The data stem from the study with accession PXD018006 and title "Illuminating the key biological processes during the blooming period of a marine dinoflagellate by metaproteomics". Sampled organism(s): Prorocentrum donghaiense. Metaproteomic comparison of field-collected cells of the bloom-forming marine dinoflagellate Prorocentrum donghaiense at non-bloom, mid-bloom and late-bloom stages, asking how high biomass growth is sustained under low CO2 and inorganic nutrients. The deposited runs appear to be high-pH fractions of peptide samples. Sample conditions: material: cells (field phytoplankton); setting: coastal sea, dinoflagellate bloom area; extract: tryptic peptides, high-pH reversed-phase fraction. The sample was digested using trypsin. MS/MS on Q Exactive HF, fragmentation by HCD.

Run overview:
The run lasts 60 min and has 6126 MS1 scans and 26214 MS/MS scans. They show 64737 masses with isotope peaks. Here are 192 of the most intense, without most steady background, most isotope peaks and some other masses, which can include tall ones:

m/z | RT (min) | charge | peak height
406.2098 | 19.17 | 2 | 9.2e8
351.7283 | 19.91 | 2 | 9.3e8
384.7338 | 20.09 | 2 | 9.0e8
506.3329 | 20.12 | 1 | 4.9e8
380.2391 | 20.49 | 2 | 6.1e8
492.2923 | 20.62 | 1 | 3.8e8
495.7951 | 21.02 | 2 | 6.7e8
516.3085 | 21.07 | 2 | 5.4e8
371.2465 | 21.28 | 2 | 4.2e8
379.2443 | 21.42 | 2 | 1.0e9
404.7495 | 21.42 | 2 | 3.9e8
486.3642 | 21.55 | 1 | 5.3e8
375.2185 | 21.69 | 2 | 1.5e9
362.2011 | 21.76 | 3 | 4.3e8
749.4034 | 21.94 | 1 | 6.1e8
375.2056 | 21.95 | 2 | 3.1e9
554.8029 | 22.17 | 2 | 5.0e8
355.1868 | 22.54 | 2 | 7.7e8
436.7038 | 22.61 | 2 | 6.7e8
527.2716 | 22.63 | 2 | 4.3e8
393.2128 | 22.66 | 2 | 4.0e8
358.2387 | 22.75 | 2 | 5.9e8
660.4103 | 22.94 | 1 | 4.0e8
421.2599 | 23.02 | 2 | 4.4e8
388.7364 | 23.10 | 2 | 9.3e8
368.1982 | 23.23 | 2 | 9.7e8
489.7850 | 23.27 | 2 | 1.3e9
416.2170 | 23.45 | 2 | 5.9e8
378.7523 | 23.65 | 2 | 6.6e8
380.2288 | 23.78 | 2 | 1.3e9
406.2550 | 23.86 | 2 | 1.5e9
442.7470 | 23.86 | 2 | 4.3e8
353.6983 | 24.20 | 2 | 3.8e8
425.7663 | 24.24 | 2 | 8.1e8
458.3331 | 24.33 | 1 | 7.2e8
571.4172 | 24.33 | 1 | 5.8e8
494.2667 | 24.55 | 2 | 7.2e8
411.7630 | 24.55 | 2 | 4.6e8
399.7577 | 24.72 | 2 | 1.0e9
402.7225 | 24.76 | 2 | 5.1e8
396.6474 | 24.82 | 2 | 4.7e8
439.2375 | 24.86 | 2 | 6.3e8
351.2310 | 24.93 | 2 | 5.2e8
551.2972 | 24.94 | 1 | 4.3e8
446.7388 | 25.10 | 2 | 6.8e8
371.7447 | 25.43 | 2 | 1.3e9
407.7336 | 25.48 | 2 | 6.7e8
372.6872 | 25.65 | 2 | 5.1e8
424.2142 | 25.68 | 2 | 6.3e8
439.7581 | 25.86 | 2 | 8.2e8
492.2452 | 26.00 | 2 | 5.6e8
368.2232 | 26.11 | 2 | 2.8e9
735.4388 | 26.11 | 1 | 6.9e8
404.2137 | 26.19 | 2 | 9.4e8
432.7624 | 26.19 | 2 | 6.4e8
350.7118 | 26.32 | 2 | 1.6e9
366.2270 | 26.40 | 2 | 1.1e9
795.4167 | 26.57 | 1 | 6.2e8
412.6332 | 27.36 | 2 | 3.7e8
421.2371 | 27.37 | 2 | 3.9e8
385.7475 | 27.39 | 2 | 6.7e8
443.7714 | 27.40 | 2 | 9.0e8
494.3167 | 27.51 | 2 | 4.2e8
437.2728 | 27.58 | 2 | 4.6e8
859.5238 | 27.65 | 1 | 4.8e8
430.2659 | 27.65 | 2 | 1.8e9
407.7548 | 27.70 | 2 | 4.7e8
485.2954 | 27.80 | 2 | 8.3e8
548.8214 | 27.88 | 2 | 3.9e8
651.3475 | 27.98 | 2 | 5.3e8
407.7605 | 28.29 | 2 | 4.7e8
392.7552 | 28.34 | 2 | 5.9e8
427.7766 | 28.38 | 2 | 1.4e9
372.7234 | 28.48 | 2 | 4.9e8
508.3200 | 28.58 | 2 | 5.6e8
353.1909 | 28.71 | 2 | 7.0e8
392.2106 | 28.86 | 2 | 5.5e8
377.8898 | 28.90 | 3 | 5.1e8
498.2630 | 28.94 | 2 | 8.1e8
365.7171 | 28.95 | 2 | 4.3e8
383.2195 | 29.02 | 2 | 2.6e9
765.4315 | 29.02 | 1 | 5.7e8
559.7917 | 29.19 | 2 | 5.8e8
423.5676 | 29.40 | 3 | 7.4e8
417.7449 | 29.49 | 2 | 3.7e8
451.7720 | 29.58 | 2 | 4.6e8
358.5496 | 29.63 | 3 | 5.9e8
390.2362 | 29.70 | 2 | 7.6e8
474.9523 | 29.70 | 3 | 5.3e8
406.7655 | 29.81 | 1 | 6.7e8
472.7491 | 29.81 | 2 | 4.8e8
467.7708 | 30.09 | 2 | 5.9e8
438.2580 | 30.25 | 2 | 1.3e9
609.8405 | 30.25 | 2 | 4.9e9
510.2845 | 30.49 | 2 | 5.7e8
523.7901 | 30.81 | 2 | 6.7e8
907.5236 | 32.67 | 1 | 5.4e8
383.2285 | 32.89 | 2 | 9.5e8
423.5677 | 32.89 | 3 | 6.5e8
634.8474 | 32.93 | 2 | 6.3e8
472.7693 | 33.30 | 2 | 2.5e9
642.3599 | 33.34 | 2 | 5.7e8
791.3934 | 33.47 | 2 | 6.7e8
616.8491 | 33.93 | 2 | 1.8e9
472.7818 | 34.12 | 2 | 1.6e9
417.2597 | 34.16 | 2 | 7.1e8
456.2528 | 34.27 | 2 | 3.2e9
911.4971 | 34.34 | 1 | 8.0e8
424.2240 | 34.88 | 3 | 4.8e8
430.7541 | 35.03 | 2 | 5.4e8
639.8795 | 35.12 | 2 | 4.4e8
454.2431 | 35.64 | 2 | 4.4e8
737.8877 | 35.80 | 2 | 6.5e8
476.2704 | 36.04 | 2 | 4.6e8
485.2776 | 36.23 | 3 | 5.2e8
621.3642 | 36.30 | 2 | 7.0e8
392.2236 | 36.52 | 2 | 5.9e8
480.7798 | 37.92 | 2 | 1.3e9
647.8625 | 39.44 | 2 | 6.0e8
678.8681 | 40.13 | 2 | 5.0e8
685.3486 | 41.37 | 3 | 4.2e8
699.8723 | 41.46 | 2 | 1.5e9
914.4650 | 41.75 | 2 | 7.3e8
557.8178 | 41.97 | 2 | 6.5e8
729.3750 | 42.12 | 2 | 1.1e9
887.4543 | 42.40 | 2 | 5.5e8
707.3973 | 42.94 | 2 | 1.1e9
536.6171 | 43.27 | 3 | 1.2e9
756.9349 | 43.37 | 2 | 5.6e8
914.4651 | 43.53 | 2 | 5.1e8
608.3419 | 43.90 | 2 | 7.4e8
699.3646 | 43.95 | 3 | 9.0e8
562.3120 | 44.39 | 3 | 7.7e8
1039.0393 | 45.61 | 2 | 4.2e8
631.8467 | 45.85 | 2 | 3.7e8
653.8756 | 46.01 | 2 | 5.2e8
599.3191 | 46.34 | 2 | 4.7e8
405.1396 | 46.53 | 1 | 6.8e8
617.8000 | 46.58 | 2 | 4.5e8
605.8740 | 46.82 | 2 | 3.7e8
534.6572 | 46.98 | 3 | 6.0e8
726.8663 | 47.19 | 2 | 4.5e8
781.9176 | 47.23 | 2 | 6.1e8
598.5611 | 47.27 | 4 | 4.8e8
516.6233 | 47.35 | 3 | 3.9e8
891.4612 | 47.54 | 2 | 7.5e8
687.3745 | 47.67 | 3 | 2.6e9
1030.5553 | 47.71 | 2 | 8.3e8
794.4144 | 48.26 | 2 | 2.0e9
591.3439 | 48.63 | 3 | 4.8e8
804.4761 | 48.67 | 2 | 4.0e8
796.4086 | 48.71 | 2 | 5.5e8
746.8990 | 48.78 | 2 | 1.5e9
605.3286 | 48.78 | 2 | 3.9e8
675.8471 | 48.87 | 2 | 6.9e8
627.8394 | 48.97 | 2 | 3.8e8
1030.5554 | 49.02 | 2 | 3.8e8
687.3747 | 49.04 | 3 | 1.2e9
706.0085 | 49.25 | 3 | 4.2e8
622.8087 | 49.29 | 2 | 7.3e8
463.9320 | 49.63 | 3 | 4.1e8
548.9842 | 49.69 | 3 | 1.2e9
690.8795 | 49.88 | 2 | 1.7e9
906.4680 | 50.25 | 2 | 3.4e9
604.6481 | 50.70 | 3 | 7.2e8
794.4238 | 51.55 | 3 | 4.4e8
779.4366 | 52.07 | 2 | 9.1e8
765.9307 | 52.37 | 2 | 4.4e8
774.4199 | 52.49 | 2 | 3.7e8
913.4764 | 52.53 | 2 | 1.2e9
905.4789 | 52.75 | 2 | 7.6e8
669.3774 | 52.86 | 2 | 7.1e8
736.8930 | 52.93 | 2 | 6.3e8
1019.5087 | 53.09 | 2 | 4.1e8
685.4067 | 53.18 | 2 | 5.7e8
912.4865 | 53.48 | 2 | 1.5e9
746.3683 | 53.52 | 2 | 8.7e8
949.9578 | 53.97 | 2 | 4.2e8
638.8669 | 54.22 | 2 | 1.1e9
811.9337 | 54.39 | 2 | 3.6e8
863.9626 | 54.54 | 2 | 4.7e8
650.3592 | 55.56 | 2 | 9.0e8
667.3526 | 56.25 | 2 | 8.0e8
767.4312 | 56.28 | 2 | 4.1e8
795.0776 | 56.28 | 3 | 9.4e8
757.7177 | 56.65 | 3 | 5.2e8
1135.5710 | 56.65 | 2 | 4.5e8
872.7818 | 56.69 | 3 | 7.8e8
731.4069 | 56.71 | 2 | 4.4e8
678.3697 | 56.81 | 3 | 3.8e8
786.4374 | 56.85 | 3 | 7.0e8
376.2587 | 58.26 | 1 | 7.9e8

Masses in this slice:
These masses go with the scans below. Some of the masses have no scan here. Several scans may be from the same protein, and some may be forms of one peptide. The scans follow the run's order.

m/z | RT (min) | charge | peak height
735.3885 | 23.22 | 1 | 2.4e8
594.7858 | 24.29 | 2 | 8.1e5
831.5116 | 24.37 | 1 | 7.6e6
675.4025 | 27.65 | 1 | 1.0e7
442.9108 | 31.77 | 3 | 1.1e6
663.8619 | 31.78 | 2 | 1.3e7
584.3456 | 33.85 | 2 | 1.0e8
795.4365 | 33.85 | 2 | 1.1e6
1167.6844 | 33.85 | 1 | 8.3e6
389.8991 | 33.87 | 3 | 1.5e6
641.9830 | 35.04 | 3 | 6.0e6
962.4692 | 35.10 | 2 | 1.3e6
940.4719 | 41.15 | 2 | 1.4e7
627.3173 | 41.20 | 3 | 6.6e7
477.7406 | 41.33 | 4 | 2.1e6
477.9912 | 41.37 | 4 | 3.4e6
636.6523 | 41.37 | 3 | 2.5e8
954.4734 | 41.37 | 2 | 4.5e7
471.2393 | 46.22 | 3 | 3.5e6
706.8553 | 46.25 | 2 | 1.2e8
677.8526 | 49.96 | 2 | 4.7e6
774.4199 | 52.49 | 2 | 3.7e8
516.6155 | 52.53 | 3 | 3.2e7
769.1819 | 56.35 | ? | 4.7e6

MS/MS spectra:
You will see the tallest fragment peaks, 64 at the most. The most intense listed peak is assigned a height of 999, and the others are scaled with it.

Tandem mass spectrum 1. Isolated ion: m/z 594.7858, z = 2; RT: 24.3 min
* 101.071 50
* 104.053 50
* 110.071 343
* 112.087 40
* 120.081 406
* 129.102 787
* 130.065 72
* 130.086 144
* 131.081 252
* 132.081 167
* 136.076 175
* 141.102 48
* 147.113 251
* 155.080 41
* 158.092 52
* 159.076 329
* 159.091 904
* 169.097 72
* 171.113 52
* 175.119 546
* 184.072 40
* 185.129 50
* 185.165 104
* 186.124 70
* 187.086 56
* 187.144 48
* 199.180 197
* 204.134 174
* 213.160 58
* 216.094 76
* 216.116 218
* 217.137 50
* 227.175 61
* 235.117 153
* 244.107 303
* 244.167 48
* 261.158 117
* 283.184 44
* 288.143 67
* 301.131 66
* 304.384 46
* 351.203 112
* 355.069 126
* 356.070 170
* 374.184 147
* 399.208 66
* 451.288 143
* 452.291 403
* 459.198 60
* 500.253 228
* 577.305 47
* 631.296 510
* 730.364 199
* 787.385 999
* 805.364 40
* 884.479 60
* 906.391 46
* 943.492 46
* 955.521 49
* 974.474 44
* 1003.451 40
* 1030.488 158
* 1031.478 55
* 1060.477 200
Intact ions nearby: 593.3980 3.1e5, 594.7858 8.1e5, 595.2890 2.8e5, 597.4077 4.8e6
Assignments:
787.385 → y7
159.091 → imm(W)
175.119 → y1
631.296 → y5
110.071 → imm(H)
159.076 → b2
244.107 → internal-GW
131.081 → a2
500.253 → y4
730.364 → y6
1030.488 → y9
216.094 → b3
399.208 → y3
301.131 → internal-GWG
459.198 → b5
158.092 → y1-NH3
104.053 → imm(M)
112.087 → imm(R-NH3)
Match: SAGWGVMTSHR (very likely)

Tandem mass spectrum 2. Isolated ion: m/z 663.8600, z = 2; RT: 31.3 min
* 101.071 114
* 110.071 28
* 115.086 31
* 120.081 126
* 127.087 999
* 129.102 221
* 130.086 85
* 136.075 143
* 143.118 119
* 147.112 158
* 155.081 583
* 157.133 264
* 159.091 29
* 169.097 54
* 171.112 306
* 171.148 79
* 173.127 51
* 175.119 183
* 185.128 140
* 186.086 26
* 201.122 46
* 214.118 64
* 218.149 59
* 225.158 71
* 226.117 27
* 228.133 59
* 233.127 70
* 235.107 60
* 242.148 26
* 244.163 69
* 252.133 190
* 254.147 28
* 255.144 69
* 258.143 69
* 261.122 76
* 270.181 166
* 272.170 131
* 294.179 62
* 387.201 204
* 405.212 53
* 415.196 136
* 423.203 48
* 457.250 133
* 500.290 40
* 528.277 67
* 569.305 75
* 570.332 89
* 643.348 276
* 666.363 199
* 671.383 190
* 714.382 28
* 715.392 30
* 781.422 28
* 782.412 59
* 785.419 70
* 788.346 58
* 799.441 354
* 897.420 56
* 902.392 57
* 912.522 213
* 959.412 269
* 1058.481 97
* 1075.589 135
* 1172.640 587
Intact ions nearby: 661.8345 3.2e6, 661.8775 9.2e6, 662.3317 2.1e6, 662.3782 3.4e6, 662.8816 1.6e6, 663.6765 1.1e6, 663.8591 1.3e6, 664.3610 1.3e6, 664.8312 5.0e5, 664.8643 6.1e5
Assignments:
127.087 → a2
1172.640 → y10
155.081 → b2
799.441 → y7
171.112 → internal-LG
912.522 → y8
387.201 → a4
252.133 → b3
671.383 → y6
175.119 → y1
136.075 → imm(Y)
415.196 → b4
1075.589 → y9
457.250 → y4
272.170 → y2
143.118 → internal-LG-CO
101.071 → imm(Q)
570.332 → y5
261.122 → internal-PY
233.127 → internal-PY-CO
255.144 → y2-NH3
528.277 → b5
782.412 → y7-NH3
405.212 → internal-YIQ
781.422 → y7-H2O
226.117 → internal-QP
242.148 → internal-IQ
186.086 → internal-GQ
Match: GPPYIQTLGQPR (near certain)

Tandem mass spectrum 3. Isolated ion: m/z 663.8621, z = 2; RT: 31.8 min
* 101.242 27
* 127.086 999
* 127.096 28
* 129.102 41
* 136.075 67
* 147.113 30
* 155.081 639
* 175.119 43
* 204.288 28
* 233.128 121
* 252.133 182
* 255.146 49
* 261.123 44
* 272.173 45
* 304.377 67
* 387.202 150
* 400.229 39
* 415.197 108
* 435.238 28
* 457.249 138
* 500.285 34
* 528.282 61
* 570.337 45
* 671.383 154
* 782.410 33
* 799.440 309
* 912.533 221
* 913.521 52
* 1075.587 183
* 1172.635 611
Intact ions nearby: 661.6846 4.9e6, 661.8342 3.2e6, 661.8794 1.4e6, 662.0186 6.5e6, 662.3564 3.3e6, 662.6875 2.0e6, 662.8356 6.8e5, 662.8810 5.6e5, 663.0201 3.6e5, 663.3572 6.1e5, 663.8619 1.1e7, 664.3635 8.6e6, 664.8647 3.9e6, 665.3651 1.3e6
The same precursor as scan 2. Shared peaks include scan 2's y2, y4, y5, y6, y7, y8, y9 and y10.
Assignments:
127.086 → a2
155.081 → b2
1172.635 → y10
799.440 → y7
912.533 → y8
1075.587 → y9
252.133 → b3
671.383 → y6
387.202 → a4
457.249 → y4
233.128 → internal-PY-CO
415.197 → b4
136.075 → imm(Y)
528.282 → b5
255.146 → y2-NH3
570.337 → y5
272.173 → y2
261.123 → internal-PY
175.119 → y1
400.229 → y3
500.285 → a5
782.410 → y7-NH3
Match: GPPYIQTLGQPR (near certain)

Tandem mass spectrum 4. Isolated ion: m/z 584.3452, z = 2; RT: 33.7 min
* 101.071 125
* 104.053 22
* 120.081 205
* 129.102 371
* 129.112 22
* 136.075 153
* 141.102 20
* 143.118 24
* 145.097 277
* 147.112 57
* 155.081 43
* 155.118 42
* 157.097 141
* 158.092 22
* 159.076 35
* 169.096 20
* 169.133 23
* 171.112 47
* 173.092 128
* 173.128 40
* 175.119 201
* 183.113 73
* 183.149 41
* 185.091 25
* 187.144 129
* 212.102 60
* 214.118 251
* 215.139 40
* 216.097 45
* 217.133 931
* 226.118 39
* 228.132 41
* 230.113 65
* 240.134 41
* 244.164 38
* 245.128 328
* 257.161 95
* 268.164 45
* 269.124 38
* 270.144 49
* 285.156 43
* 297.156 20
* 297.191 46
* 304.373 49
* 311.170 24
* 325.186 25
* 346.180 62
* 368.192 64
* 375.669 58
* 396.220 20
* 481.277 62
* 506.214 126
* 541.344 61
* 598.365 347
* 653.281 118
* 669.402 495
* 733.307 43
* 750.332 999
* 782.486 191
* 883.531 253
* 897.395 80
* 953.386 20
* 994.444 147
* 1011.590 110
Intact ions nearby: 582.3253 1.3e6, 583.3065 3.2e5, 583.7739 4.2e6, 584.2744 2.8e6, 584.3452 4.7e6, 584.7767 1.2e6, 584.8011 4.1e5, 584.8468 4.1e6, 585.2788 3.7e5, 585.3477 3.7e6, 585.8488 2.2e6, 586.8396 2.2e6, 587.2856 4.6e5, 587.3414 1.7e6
Assignments:
669.402 → y7
129.102 → a2
598.365 → y6
883.531 → y9
214.118 → b3
175.119 → y1
782.486 → y8
157.097 → b2
1011.590 → y11
257.161 → y2-NH3
230.113 → internal-GAT
368.192 → b5-H2O
481.277 → b6-H2O
541.344 → y5
212.102 → internal-GAT-H2O
268.164 → internal-GPL
285.156 → b4
228.132 → internal-VGA
226.118 → internal-AGP
325.186 → internal-GPLG
158.092 → y1-NH3
129.112 → imm(R)
Match: GVGATIAGPLGVR (near certain)

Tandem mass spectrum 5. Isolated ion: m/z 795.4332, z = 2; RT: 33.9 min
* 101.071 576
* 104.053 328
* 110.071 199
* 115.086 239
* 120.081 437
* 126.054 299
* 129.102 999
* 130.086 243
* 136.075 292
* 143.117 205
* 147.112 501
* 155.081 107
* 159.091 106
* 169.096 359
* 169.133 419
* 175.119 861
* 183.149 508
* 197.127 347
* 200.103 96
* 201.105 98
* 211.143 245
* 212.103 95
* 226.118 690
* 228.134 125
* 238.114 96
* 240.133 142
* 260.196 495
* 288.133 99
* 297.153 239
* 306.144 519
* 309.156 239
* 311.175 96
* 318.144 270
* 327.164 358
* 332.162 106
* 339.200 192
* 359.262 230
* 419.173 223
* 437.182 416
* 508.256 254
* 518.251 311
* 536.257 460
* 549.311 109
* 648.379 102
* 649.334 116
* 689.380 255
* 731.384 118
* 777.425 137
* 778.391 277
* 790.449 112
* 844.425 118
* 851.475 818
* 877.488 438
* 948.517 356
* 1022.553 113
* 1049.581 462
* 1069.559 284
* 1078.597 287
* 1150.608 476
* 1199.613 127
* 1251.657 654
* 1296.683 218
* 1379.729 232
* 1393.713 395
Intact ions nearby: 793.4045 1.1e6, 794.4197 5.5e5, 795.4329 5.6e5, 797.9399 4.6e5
Assignments:
175.119 → y1
1251.657 → y12
101.071 → imm(Q)
183.149 → a2
1150.608 → y11
1049.581 → y10
877.488 → y8
120.081 → imm(F)
327.164 → internal-PQT
948.517 → y9
211.143 → b2
309.156 → internal-PQT-H2O
1379.729 → y13
339.200 → b3
790.449 → y7
549.311 → y4
648.379 → y5
Match: LPQTTTASAAVVFQR (near certain)

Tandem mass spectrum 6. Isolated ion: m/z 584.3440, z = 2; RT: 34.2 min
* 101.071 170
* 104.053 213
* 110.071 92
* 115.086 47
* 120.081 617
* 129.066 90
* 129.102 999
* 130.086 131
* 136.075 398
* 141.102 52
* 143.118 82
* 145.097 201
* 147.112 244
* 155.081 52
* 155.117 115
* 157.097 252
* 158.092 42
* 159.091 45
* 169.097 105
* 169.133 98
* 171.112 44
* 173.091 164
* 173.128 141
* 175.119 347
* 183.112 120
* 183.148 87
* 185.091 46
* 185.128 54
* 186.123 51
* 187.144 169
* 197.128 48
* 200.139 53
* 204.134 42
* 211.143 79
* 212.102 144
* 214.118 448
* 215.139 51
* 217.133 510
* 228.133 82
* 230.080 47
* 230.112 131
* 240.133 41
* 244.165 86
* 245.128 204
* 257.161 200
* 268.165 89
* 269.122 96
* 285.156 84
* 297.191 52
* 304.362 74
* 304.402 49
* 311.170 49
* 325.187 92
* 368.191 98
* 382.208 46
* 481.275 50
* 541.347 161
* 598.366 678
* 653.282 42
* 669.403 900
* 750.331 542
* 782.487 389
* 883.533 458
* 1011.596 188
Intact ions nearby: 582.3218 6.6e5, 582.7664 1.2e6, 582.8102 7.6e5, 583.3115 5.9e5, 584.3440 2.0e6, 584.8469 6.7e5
The same precursor as scan 4. Shared peaks include scan 4's b4, y1, y5, y6, y7, y8, y9 and y11.
Assignments:
129.102 → a2
669.403 → y7
598.366 → y6
883.533 → y9
214.118 → b3
782.487 → y8
175.119 → y1
157.097 → b2
145.097 → internal-AT-CO
257.161 → y2-NH3
1011.596 → y11
101.071 → internal-GA-CO
187.144 → internal-TI-CO
173.091 → internal-AT
541.347 → y5
212.102 → internal-GAT-H2O
230.112 → internal-GAT
368.191 → b5-H2O
325.187 → internal-GPLG
129.066 → internal-GA
268.165 → internal-GPL
183.148 → internal-PL-CO
285.156 → b4
143.118 → internal-LG-CO
228.133 → internal-VGA
211.143 → internal-PL
185.128 → internal-IA
155.081 → internal-GP
186.123 → a3
215.139 → internal-TI
481.275 → b6-H2O
197.128 → internal-TI-H2O
171.112 → internal-LG
158.092 → y1-NH3
Match: GVGATIAGPLGVR (near certain)

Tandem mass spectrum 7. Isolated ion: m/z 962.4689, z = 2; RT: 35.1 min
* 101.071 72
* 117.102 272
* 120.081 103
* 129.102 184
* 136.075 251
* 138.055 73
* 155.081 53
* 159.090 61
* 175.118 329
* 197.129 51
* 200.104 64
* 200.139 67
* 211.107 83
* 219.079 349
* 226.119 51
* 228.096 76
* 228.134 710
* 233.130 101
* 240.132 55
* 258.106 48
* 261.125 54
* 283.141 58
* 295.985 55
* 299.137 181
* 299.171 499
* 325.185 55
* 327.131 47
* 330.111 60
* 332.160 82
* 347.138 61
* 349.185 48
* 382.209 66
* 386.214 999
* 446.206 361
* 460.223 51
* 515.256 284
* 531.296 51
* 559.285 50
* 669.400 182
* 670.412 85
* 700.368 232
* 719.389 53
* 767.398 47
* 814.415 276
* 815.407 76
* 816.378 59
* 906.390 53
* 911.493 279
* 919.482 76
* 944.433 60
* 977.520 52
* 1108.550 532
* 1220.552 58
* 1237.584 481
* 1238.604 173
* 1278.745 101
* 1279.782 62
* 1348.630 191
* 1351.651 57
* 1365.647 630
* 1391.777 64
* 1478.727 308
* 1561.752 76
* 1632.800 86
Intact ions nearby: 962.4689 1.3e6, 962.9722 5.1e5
Assignments:
386.214 → y3
228.134 → b2
1365.647 → y11
1108.550 → y9
299.171 → b3
1237.584 → y10
446.206 → b4
219.079 → internal-AM[+15.9949]
175.118 → y1
1478.727 → y12
515.256 → y4
814.415 → y7
700.368 → y6
1348.630 → y11-NH3
120.081 → imm(F)
233.130 → internal-M[+15.9949]I-CO
1632.800 → y14-CH4SO
211.107 → b2-NH3
332.160 → internal-AM[+15.9949]I
101.071 → imm(Q)
200.139 → a2
382.209 → b4-CH4SO
200.104 → internal-QA
347.138 → internal-QAM[+15.9949]
261.125 → internal-M[+15.9949]I
531.296 → a5
460.223 → internal-QAM[+15.9949]I
559.285 → b5
258.106 → internal-QE
Match: VQAM[+15.9949]IQEFFNGKEPNR (near certain)

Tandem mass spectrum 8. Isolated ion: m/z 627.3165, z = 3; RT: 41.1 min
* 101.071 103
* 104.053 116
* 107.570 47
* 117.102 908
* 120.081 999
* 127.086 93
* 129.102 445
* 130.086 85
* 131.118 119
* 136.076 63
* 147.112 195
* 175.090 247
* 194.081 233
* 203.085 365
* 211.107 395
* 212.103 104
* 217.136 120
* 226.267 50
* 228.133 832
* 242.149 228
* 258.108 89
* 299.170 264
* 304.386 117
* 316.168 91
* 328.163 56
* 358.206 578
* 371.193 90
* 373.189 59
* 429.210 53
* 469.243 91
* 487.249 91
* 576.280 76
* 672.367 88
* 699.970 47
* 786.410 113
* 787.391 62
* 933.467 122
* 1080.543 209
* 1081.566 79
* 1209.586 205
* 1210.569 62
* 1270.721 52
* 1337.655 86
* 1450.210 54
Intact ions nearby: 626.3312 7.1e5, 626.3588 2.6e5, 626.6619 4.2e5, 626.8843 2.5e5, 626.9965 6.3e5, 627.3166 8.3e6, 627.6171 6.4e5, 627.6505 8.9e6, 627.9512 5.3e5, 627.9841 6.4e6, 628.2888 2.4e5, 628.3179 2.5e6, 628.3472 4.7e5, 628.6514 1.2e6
Assignments:
120.081 → imm(F)
228.133 → b2
358.206 → y3
129.102 → y1-H2O
211.107 → b2-NH3
203.085 → internal-AM
299.170 → b3
175.090 → internal-AM-CO
242.149 → internal-IQ
1080.543 → y9
1209.586 → y10
147.112 → y1
933.467 → y8
104.053 → imm(M)
786.410 → y7
212.103 → internal-PN
101.071 → imm(Q)
316.168 → internal-AMI
487.249 → y4
469.243 → y4-H2O
371.193 → internal-IQE
258.108 → internal-QE
672.367 → y6
1337.655 → y11
130.086 → y1-NH3
373.189 → internal-MIQ
429.210 → internal-NGKE
Match: VQAMIQEFFNGKEPNK (near certain)

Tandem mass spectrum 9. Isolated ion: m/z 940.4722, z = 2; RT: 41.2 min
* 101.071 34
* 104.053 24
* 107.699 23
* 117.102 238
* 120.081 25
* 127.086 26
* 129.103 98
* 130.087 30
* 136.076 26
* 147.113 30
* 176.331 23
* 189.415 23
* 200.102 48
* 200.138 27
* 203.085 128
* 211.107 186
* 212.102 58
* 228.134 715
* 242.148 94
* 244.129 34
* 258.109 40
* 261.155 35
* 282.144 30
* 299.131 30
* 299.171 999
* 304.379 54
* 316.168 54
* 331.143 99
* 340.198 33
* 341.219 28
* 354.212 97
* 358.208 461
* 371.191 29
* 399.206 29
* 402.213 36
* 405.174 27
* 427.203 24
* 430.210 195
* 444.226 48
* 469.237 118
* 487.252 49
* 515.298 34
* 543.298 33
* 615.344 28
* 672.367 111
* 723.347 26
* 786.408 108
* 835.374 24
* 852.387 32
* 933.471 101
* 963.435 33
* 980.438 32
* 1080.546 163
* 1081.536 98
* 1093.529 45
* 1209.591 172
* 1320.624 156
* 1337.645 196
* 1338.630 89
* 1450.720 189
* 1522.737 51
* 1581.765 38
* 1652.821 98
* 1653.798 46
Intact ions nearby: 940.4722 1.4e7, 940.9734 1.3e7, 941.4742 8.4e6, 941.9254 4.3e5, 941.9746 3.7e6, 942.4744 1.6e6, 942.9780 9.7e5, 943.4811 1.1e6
The same neutral mass as scan 8, at another charge and at about the same time. Shared peaks include scan 8's y3, y4, y6, y7, y8, y9, y10 and y11.
Assignments:
299.171 → b3
228.134 → b2
358.208 → y3
1337.645 → y11
430.210 → b4
1450.720 → y12
211.107 → b2-NH3
1209.591 → y10
1080.546 → y9
1320.624 → y11-NH3
203.085 → internal-AM
469.237 → y4-H2O
672.367 → y6
786.408 → y7
933.471 → y8
331.143 → internal-QAM
129.103 → y1-H2O
1652.821 → y14
242.148 → internal-IQ
212.102 → internal-PN
316.168 → internal-AMI
1522.737 → b13
487.252 → y4
200.102 → internal-QA
444.226 → internal-QAMI
258.109 → internal-QE
1581.765 → y13
402.213 → a4
261.155 → y2
515.298 → a5
244.129 → y2-NH3
101.071 → imm(Q)
543.298 → b5
340.198 → y3-H2O
282.144 → b3-NH3
130.087 → y1-NH3
147.113 → y1
371.191 → internal-IQE
615.344 → y5
200.138 → a2
405.174 → internal-QEF
120.081 → imm(F)
104.053 → imm(M)
Match: VQAMIQEFFNGKEPNK (near certain)

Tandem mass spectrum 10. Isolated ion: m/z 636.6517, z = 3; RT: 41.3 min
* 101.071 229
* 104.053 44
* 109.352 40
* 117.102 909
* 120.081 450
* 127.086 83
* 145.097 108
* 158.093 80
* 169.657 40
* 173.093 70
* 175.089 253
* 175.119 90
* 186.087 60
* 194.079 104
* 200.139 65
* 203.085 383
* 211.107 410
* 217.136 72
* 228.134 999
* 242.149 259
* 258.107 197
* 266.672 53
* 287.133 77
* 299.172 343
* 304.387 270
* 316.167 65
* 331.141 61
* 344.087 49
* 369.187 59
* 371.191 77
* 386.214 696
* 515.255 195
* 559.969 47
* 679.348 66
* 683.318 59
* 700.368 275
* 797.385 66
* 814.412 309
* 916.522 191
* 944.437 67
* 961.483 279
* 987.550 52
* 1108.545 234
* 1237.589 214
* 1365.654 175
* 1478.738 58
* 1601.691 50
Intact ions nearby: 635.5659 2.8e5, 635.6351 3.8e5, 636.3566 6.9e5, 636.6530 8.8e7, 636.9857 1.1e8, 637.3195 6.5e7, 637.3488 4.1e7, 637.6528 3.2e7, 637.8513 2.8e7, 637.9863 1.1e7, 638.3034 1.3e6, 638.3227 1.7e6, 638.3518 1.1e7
Against scan 7, the neutral mass is about 15.99 Da lighter. The peaks in common include scan 7's y3, y4, y6, y7, y9, y10, y11 and y12.
Assignments:
228.134 → b2
386.214 → y3
120.081 → imm(F)
211.107 → b2-NH3
203.085 → internal-AM
299.172 → b3
814.412 → y7
961.483 → y8
700.368 → y6
242.149 → internal-IQ
175.089 → internal-AM-CO
1108.545 → y9
101.071 → imm(Q)
1237.589 → y10
258.107 → internal-QE
515.255 → y4
1365.654 → y11
175.119 → y1
158.093 → y1-NH3
371.191 → internal-IQE
797.385 → y7-NH3
200.139 → a2
316.167 → internal-AMI
331.141 → internal-QAM
369.187 → y3-NH3
1478.738 → y12
104.053 → imm(M)
Match: VQAMIQEFFNGKEPNR (near certain)

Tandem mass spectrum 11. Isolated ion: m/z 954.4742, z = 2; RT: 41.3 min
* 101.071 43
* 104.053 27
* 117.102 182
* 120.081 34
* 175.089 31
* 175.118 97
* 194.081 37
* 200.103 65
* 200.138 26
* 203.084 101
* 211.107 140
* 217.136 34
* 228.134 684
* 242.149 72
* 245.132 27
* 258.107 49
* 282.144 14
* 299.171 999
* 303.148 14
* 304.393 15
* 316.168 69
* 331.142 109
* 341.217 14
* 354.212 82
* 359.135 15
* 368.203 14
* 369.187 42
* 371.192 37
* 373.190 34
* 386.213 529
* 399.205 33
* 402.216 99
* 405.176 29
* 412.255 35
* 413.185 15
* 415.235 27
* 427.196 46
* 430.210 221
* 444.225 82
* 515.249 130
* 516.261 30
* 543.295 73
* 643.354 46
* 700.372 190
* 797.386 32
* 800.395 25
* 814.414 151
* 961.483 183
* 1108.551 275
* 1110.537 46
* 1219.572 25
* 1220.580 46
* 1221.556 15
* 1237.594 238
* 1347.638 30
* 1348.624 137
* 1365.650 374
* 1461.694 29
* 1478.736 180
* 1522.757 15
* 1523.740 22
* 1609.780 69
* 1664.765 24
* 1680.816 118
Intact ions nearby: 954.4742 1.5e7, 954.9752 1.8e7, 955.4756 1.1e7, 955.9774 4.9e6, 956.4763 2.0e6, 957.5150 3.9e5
Same neutral mass as scan 10, at another charge and at about the same time. Shared peaks include that scan's y3, y6, y7, y8, y9, y10, y11 and y12.
Assignments:
299.171 → b3
228.134 → b2
386.213 → y3
1365.650 → y11
1108.551 → y9
1237.594 → y10
430.210 → b4
700.372 → y6
961.483 → y8
1478.736 → y12
814.414 → y7
211.107 → b2-NH3
1348.624 → y11-NH3
1680.816 → y14
331.142 → internal-QAM
203.084 → internal-AM
402.216 → a4
175.118 → y1
444.225 → internal-QAMI
543.295 → b5
242.149 → internal-IQ
316.168 → internal-AMI
1609.780 → y13
200.103 → internal-QA
258.107 → internal-QE
643.354 → y5
101.071 → imm(Q)
369.187 → y3-NH3
371.192 → internal-IQE
120.081 → imm(F)
217.136 → internal-MI-CO
373.190 → internal-MIQ
797.386 → y7-NH3
175.089 → internal-AM-CO
1347.638 → y11-H2O
405.176 → internal-QEF
104.053 → imm(M)
245.132 → internal-MI
200.138 → a2
800.395 → b7
1219.572 → y10-H2O
413.185 → b4-NH3
282.144 → b3-NH3
368.203 → y3-H2O
Match: VQAMIQEFFNGKEPNR (near certain)

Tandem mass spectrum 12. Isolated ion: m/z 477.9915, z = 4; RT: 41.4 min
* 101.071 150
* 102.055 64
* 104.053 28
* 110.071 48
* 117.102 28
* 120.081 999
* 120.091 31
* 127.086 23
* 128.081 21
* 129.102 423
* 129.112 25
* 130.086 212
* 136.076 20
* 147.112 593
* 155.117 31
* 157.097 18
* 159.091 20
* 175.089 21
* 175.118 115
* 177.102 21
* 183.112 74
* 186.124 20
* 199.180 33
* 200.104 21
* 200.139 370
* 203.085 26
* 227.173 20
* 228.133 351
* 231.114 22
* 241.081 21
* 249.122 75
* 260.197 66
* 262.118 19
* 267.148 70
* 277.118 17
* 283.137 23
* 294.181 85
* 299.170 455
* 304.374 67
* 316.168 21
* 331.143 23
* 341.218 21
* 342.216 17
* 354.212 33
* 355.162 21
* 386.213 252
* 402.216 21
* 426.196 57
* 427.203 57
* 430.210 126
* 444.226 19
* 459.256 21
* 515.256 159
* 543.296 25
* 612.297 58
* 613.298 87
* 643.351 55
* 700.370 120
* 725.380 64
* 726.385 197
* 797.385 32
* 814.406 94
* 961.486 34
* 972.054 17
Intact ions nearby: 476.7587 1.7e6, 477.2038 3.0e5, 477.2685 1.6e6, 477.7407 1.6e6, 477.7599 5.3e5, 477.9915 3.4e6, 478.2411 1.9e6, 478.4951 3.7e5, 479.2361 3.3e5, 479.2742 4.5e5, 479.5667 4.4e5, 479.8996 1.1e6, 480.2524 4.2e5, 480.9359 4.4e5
Assignments:
120.081 → imm(F)
299.170 → b3
200.139 → a2
228.133 → b2
386.213 → y3
515.256 → y4
101.071 → imm(Q)
430.210 → b4
700.370 → y6
175.118 → y1
814.406 → y7
249.122 → y4-H2O(2+)
102.055 → imm(E)
643.351 → y5
961.486 → y8
797.385 → y7-NH3
104.053 → imm(M)
203.085 → internal-AM
129.112 → imm(R)
543.296 → b5
331.143 → internal-QAM
200.104 → internal-QA
402.216 → a4
316.168 → internal-AMI
175.089 → internal-AM-CO
186.124 → internal-GK
444.226 → internal-QAMI
262.118 → internal-FN
277.118 → internal-EF
Match: VQAMIQEFFNGKEPNR at M+1 (near certain)

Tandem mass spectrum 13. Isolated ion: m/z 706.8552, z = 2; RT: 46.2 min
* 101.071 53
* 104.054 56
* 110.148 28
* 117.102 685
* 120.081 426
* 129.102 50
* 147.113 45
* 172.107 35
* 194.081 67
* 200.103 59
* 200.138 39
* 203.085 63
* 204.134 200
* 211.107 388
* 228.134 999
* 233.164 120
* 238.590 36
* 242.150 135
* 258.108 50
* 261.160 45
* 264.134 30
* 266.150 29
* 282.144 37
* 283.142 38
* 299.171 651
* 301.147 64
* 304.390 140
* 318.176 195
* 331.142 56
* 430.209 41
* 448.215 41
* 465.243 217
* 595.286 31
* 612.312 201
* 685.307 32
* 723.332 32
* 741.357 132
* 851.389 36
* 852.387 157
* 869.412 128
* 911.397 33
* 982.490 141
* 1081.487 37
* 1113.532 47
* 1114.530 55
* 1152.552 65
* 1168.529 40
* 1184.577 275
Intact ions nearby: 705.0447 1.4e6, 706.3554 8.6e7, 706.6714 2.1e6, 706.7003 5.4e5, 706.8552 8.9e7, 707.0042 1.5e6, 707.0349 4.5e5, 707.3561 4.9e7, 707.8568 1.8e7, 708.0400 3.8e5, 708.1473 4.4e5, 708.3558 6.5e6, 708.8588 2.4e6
Assignments:
228.134 → b2
299.171 → b3
120.081 → imm(F)
211.107 → b2-NH3
1184.577 → y10
465.243 → y4
612.312 → y5
204.134 → y2
318.176 → y3
852.387 → y7-NH3
982.490 → y8
242.150 → internal-IQ
741.357 → y6
869.412 → y7
301.147 → y3-NH3
203.085 → internal-AM
200.103 → internal-QA
104.054 → imm(M)
331.142 → internal-QAM
1114.530 → y9+i
101.071 → imm(Q)
129.102 → y1-H2O
258.108 → internal-QE
1113.532 → y9
147.113 → y1
448.215 → y4-NH3
430.209 → b4
200.138 → a2
282.144 → b3-NH3
851.389 → y7-H2O
172.107 → internal-QA-CO
723.332 → y6-H2O
595.286 → y5-NH3
Match: VQAMIQEFFNGK at M+1 (near certain)

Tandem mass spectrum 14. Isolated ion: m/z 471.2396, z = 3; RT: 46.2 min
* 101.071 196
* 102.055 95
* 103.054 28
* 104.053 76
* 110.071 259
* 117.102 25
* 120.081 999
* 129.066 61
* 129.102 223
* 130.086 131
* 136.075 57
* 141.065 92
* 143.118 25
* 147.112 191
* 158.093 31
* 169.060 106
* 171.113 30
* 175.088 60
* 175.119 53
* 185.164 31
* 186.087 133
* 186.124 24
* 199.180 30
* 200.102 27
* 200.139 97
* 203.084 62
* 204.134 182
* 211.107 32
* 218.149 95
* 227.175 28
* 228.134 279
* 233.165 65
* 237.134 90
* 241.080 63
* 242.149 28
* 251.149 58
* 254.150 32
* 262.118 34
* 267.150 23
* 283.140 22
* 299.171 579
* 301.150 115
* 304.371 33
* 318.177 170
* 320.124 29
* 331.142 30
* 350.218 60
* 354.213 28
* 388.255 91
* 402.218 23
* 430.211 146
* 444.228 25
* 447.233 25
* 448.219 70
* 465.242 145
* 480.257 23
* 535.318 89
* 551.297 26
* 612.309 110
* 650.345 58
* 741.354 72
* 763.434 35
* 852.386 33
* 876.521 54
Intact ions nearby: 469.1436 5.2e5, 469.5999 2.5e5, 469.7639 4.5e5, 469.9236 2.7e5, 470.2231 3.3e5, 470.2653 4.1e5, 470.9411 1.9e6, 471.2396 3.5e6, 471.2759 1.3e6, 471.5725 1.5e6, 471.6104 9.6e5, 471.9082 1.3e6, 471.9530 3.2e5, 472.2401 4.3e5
Against scan 8, the neutral mass is about 468.23 Da lighter. Shared peaks include that scan's b2, b3 and y1. Shifted by that mass: that scan's y6 to 204.134 (y2 here), y7 to 318.177 (y3 here), y8 to 465.242 (y4 here), y9 to 612.309 (y5 here), y10 to 741.354 (y6 here).
Assignments:
120.081 → imm(F)
299.171 → b3
228.134 → b2
129.102 → y1-H2O
101.071 → imm(Q)
147.112 → y1
204.134 → y2
318.177 → y3
430.211 → b4
465.242 → y4
130.086 → y1-NH3
301.150 → y3-NH3
612.309 → y5
200.139 → a2
102.055 → imm(E)
104.053 → imm(M)
741.354 → y6
448.219 → y4-NH3
203.084 → internal-AM
175.088 → internal-AM-CO
262.118 → internal-FN
852.386 → y7-NH3
211.107 → b2-NH3
331.142 → internal-QAM
242.149 → internal-IQ
200.102 → internal-QA
444.228 → internal-QAMI
447.233 → y4-H2O
186.124 → y2-H2O
402.218 → a4
Match: VQAMIQEFFNGK (near certain)

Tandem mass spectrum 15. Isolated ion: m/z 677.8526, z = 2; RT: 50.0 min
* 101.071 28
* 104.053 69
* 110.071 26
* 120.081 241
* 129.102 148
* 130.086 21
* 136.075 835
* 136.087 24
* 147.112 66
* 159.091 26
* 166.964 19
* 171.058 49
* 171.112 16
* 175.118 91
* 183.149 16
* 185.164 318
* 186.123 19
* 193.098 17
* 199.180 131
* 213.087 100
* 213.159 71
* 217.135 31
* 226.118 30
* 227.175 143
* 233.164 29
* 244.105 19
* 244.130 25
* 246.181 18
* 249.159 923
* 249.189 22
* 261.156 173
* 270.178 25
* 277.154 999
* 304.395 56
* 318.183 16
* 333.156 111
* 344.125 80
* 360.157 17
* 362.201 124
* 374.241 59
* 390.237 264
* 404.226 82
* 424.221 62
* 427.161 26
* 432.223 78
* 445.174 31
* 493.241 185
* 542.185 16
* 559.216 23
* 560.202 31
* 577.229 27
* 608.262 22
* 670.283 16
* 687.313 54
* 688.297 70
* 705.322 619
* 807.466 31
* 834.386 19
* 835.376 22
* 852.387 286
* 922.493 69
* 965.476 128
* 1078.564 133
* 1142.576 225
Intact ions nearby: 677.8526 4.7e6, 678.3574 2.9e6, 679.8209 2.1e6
Assignments:
277.154 → b2
249.159 → a2
136.075 → imm(Y)
705.322 → y6
852.387 → y7
390.237 → b3
120.081 → imm(F)
493.241 → y4
261.156 → y2
129.102 → y1-H2O
227.175 → internal-LL
1078.564 → y9
199.180 → internal-LL-CO
965.476 → y8
362.201 → y3
213.087 → internal-PD
344.125 → internal-PDM
688.297 → y6-NH3
104.053 → imm(M)
147.112 → y1
374.241 → internal-LLF
687.313 → y6-H2O
445.174 → internal-PDMT
244.130 → y2-NH3
559.216 → internal-PDMTN
835.376 → y7-NH3
608.262 → y5
130.086 → y1-NH3
834.386 → y7-H2O
360.157 → internal-FPD
Match: LYLLFPDMTNK (very likely)

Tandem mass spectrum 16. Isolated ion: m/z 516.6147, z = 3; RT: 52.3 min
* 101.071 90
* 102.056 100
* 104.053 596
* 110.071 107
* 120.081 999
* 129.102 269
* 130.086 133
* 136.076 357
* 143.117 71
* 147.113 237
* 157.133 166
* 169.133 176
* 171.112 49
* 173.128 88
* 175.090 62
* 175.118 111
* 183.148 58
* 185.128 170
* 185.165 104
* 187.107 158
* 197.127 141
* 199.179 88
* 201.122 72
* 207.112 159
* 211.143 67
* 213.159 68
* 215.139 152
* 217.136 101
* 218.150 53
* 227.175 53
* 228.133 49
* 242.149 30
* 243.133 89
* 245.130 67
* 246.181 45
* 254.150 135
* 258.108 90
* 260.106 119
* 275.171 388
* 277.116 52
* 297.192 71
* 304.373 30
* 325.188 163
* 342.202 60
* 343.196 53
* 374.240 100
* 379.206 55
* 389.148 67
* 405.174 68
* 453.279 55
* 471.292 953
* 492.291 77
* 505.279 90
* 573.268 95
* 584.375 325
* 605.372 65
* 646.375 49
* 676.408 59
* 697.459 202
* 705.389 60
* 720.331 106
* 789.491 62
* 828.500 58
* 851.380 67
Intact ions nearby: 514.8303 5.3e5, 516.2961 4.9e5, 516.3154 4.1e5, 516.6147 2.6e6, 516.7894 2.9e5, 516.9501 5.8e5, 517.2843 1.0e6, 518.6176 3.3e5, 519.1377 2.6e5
Assignments:
120.081 → imm(F)
471.292 → y5
104.053 → imm(M)
275.171 → y3
584.375 → y6
129.102 → y1-H2O
147.113 → y1
697.459 → y7
169.133 → internal-PV-CO
185.128 → b2
157.133 → a2
325.188 → internal-PVGA
197.127 → internal-PV
254.150 → internal-PVG
130.086 → y1-NH3
260.106 → internal-MQ
720.331 → b6
217.136 → internal-MI-CO
374.240 → y4
102.056 → imm(E)
573.268 → b5
258.108 → internal-QE
101.071 → imm(Q)
505.279 → internal-FMIL
199.179 → internal-IL-CO
201.122 → y2-NH3
405.174 → internal-QEF
851.380 → b7
211.143 → internal-LP
245.130 → internal-MI
389.148 → internal-MQE
183.148 → internal-LP-CO
828.500 → y8
227.175 → internal-IL
218.150 → y2
277.116 → internal-EF
228.133 → internal-VGA
Match: LAMQEFMILPVGAK (near certain)

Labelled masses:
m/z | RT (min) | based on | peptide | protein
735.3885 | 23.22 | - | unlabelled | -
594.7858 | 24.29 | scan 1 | SAGWGVMTSHR | phosphopyruvate hydratase (A0ABN9PW94)
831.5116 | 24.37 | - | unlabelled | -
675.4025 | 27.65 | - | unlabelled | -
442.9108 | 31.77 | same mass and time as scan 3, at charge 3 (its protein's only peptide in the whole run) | GPPYIQTLGQPR | DNA (cytosine-5-)-methyltransferase (A0ABN9PYX2) (rests on one peptide)
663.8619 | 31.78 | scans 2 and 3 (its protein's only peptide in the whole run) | GPPYIQTLGQPR | DNA (cytosine-5-)-methyltransferase (A0ABN9PYX2) (rests on one peptide)
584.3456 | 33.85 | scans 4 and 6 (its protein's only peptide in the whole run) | GVGATIAGPLGVR | ILEI/PANDER domain-containing protein (A0ABN9PZY6) (rests on one peptide)
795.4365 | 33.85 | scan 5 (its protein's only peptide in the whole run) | LPQTTTASAAVVFQR | Reverse transcriptase domain-containing protein (A0ABN9T8C2) (rests on one peptide)
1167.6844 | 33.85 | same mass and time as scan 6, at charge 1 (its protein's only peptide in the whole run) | GVGATIAGPLGVR | ILEI/PANDER domain-containing protein (A0ABN9PZY6) (rests on one peptide)
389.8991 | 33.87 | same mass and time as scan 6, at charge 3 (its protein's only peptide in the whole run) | GVGATIAGPLGVR | ILEI/PANDER domain-containing protein (A0ABN9PZY6) (rests on one peptide)
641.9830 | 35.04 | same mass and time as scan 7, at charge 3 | VQAM[+15.9949]IQEFFNGKEPNR | a variant or close relative of Heat shock protein 70 (A0ABN9RQZ7)
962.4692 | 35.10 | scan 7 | VQAM[+15.9949]IQEFFNGKEPNR | a variant or close relative of Heat shock protein 70 (A0ABN9RQZ7)
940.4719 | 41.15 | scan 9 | VQAMIQEFFNGKEPNK | Heat shock protein 70 (A0ABN9RQZ7)
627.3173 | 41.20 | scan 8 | VQAMIQEFFNGKEPNK | Heat shock protein 70 (A0ABN9RQZ7)
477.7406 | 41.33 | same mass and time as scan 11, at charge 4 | VQAMIQEFFNGKEPNR | a variant or close relative of Heat shock protein 70 (A0ABN9RQZ7)
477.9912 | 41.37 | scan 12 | VQAMIQEFFNGKEPNR at M+1 | a variant or close relative of Heat shock protein 70 (A0ABN9RQZ7)
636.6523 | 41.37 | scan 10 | VQAMIQEFFNGKEPNR | a variant or close relative of Heat shock protein 70 (A0ABN9RQZ7)
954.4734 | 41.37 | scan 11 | VQAMIQEFFNGKEPNR | a variant or close relative of Heat shock protein 70 (A0ABN9RQZ7)
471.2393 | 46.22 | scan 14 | VQAMIQEFFNGK | Heat shock protein 70 (A0ABN9RQZ7)
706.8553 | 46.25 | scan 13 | VQAMIQEFFNGK at M+1 | Heat shock protein 70 (A0ABN9RQZ7)
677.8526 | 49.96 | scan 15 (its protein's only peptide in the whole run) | LYLLFPDMTNK | CSN8/PSMD8/EIF3K domain-containing protein (A0ABN9Y4P0) (rests on one peptide)
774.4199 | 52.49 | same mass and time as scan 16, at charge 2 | LAMQEFMILPVGAK | phosphopyruvate hydratase (A0ABN9PW94)
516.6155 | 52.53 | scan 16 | LAMQEFMILPVGAK | phosphopyruvate hydratase (A0ABN9PW94)
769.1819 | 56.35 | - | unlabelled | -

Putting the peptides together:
- Scans 1 and 16: 2 peptides of phosphopyruvate hydratase (PCOR1329_LOCUS6598, A0ABN9PW94, Prorocentrum cordatum). These scans cover residues 169-182 and 374-384 of its 449 residues.
- Scans 7, 8, 9, 10, 11, 12, 13 and 14: 3 peptides of Heat shock protein 70 (PCOR1329_LOCUS22529, A0ABN9RQZ7, Prorocentrum cordatum) or of its close relatives.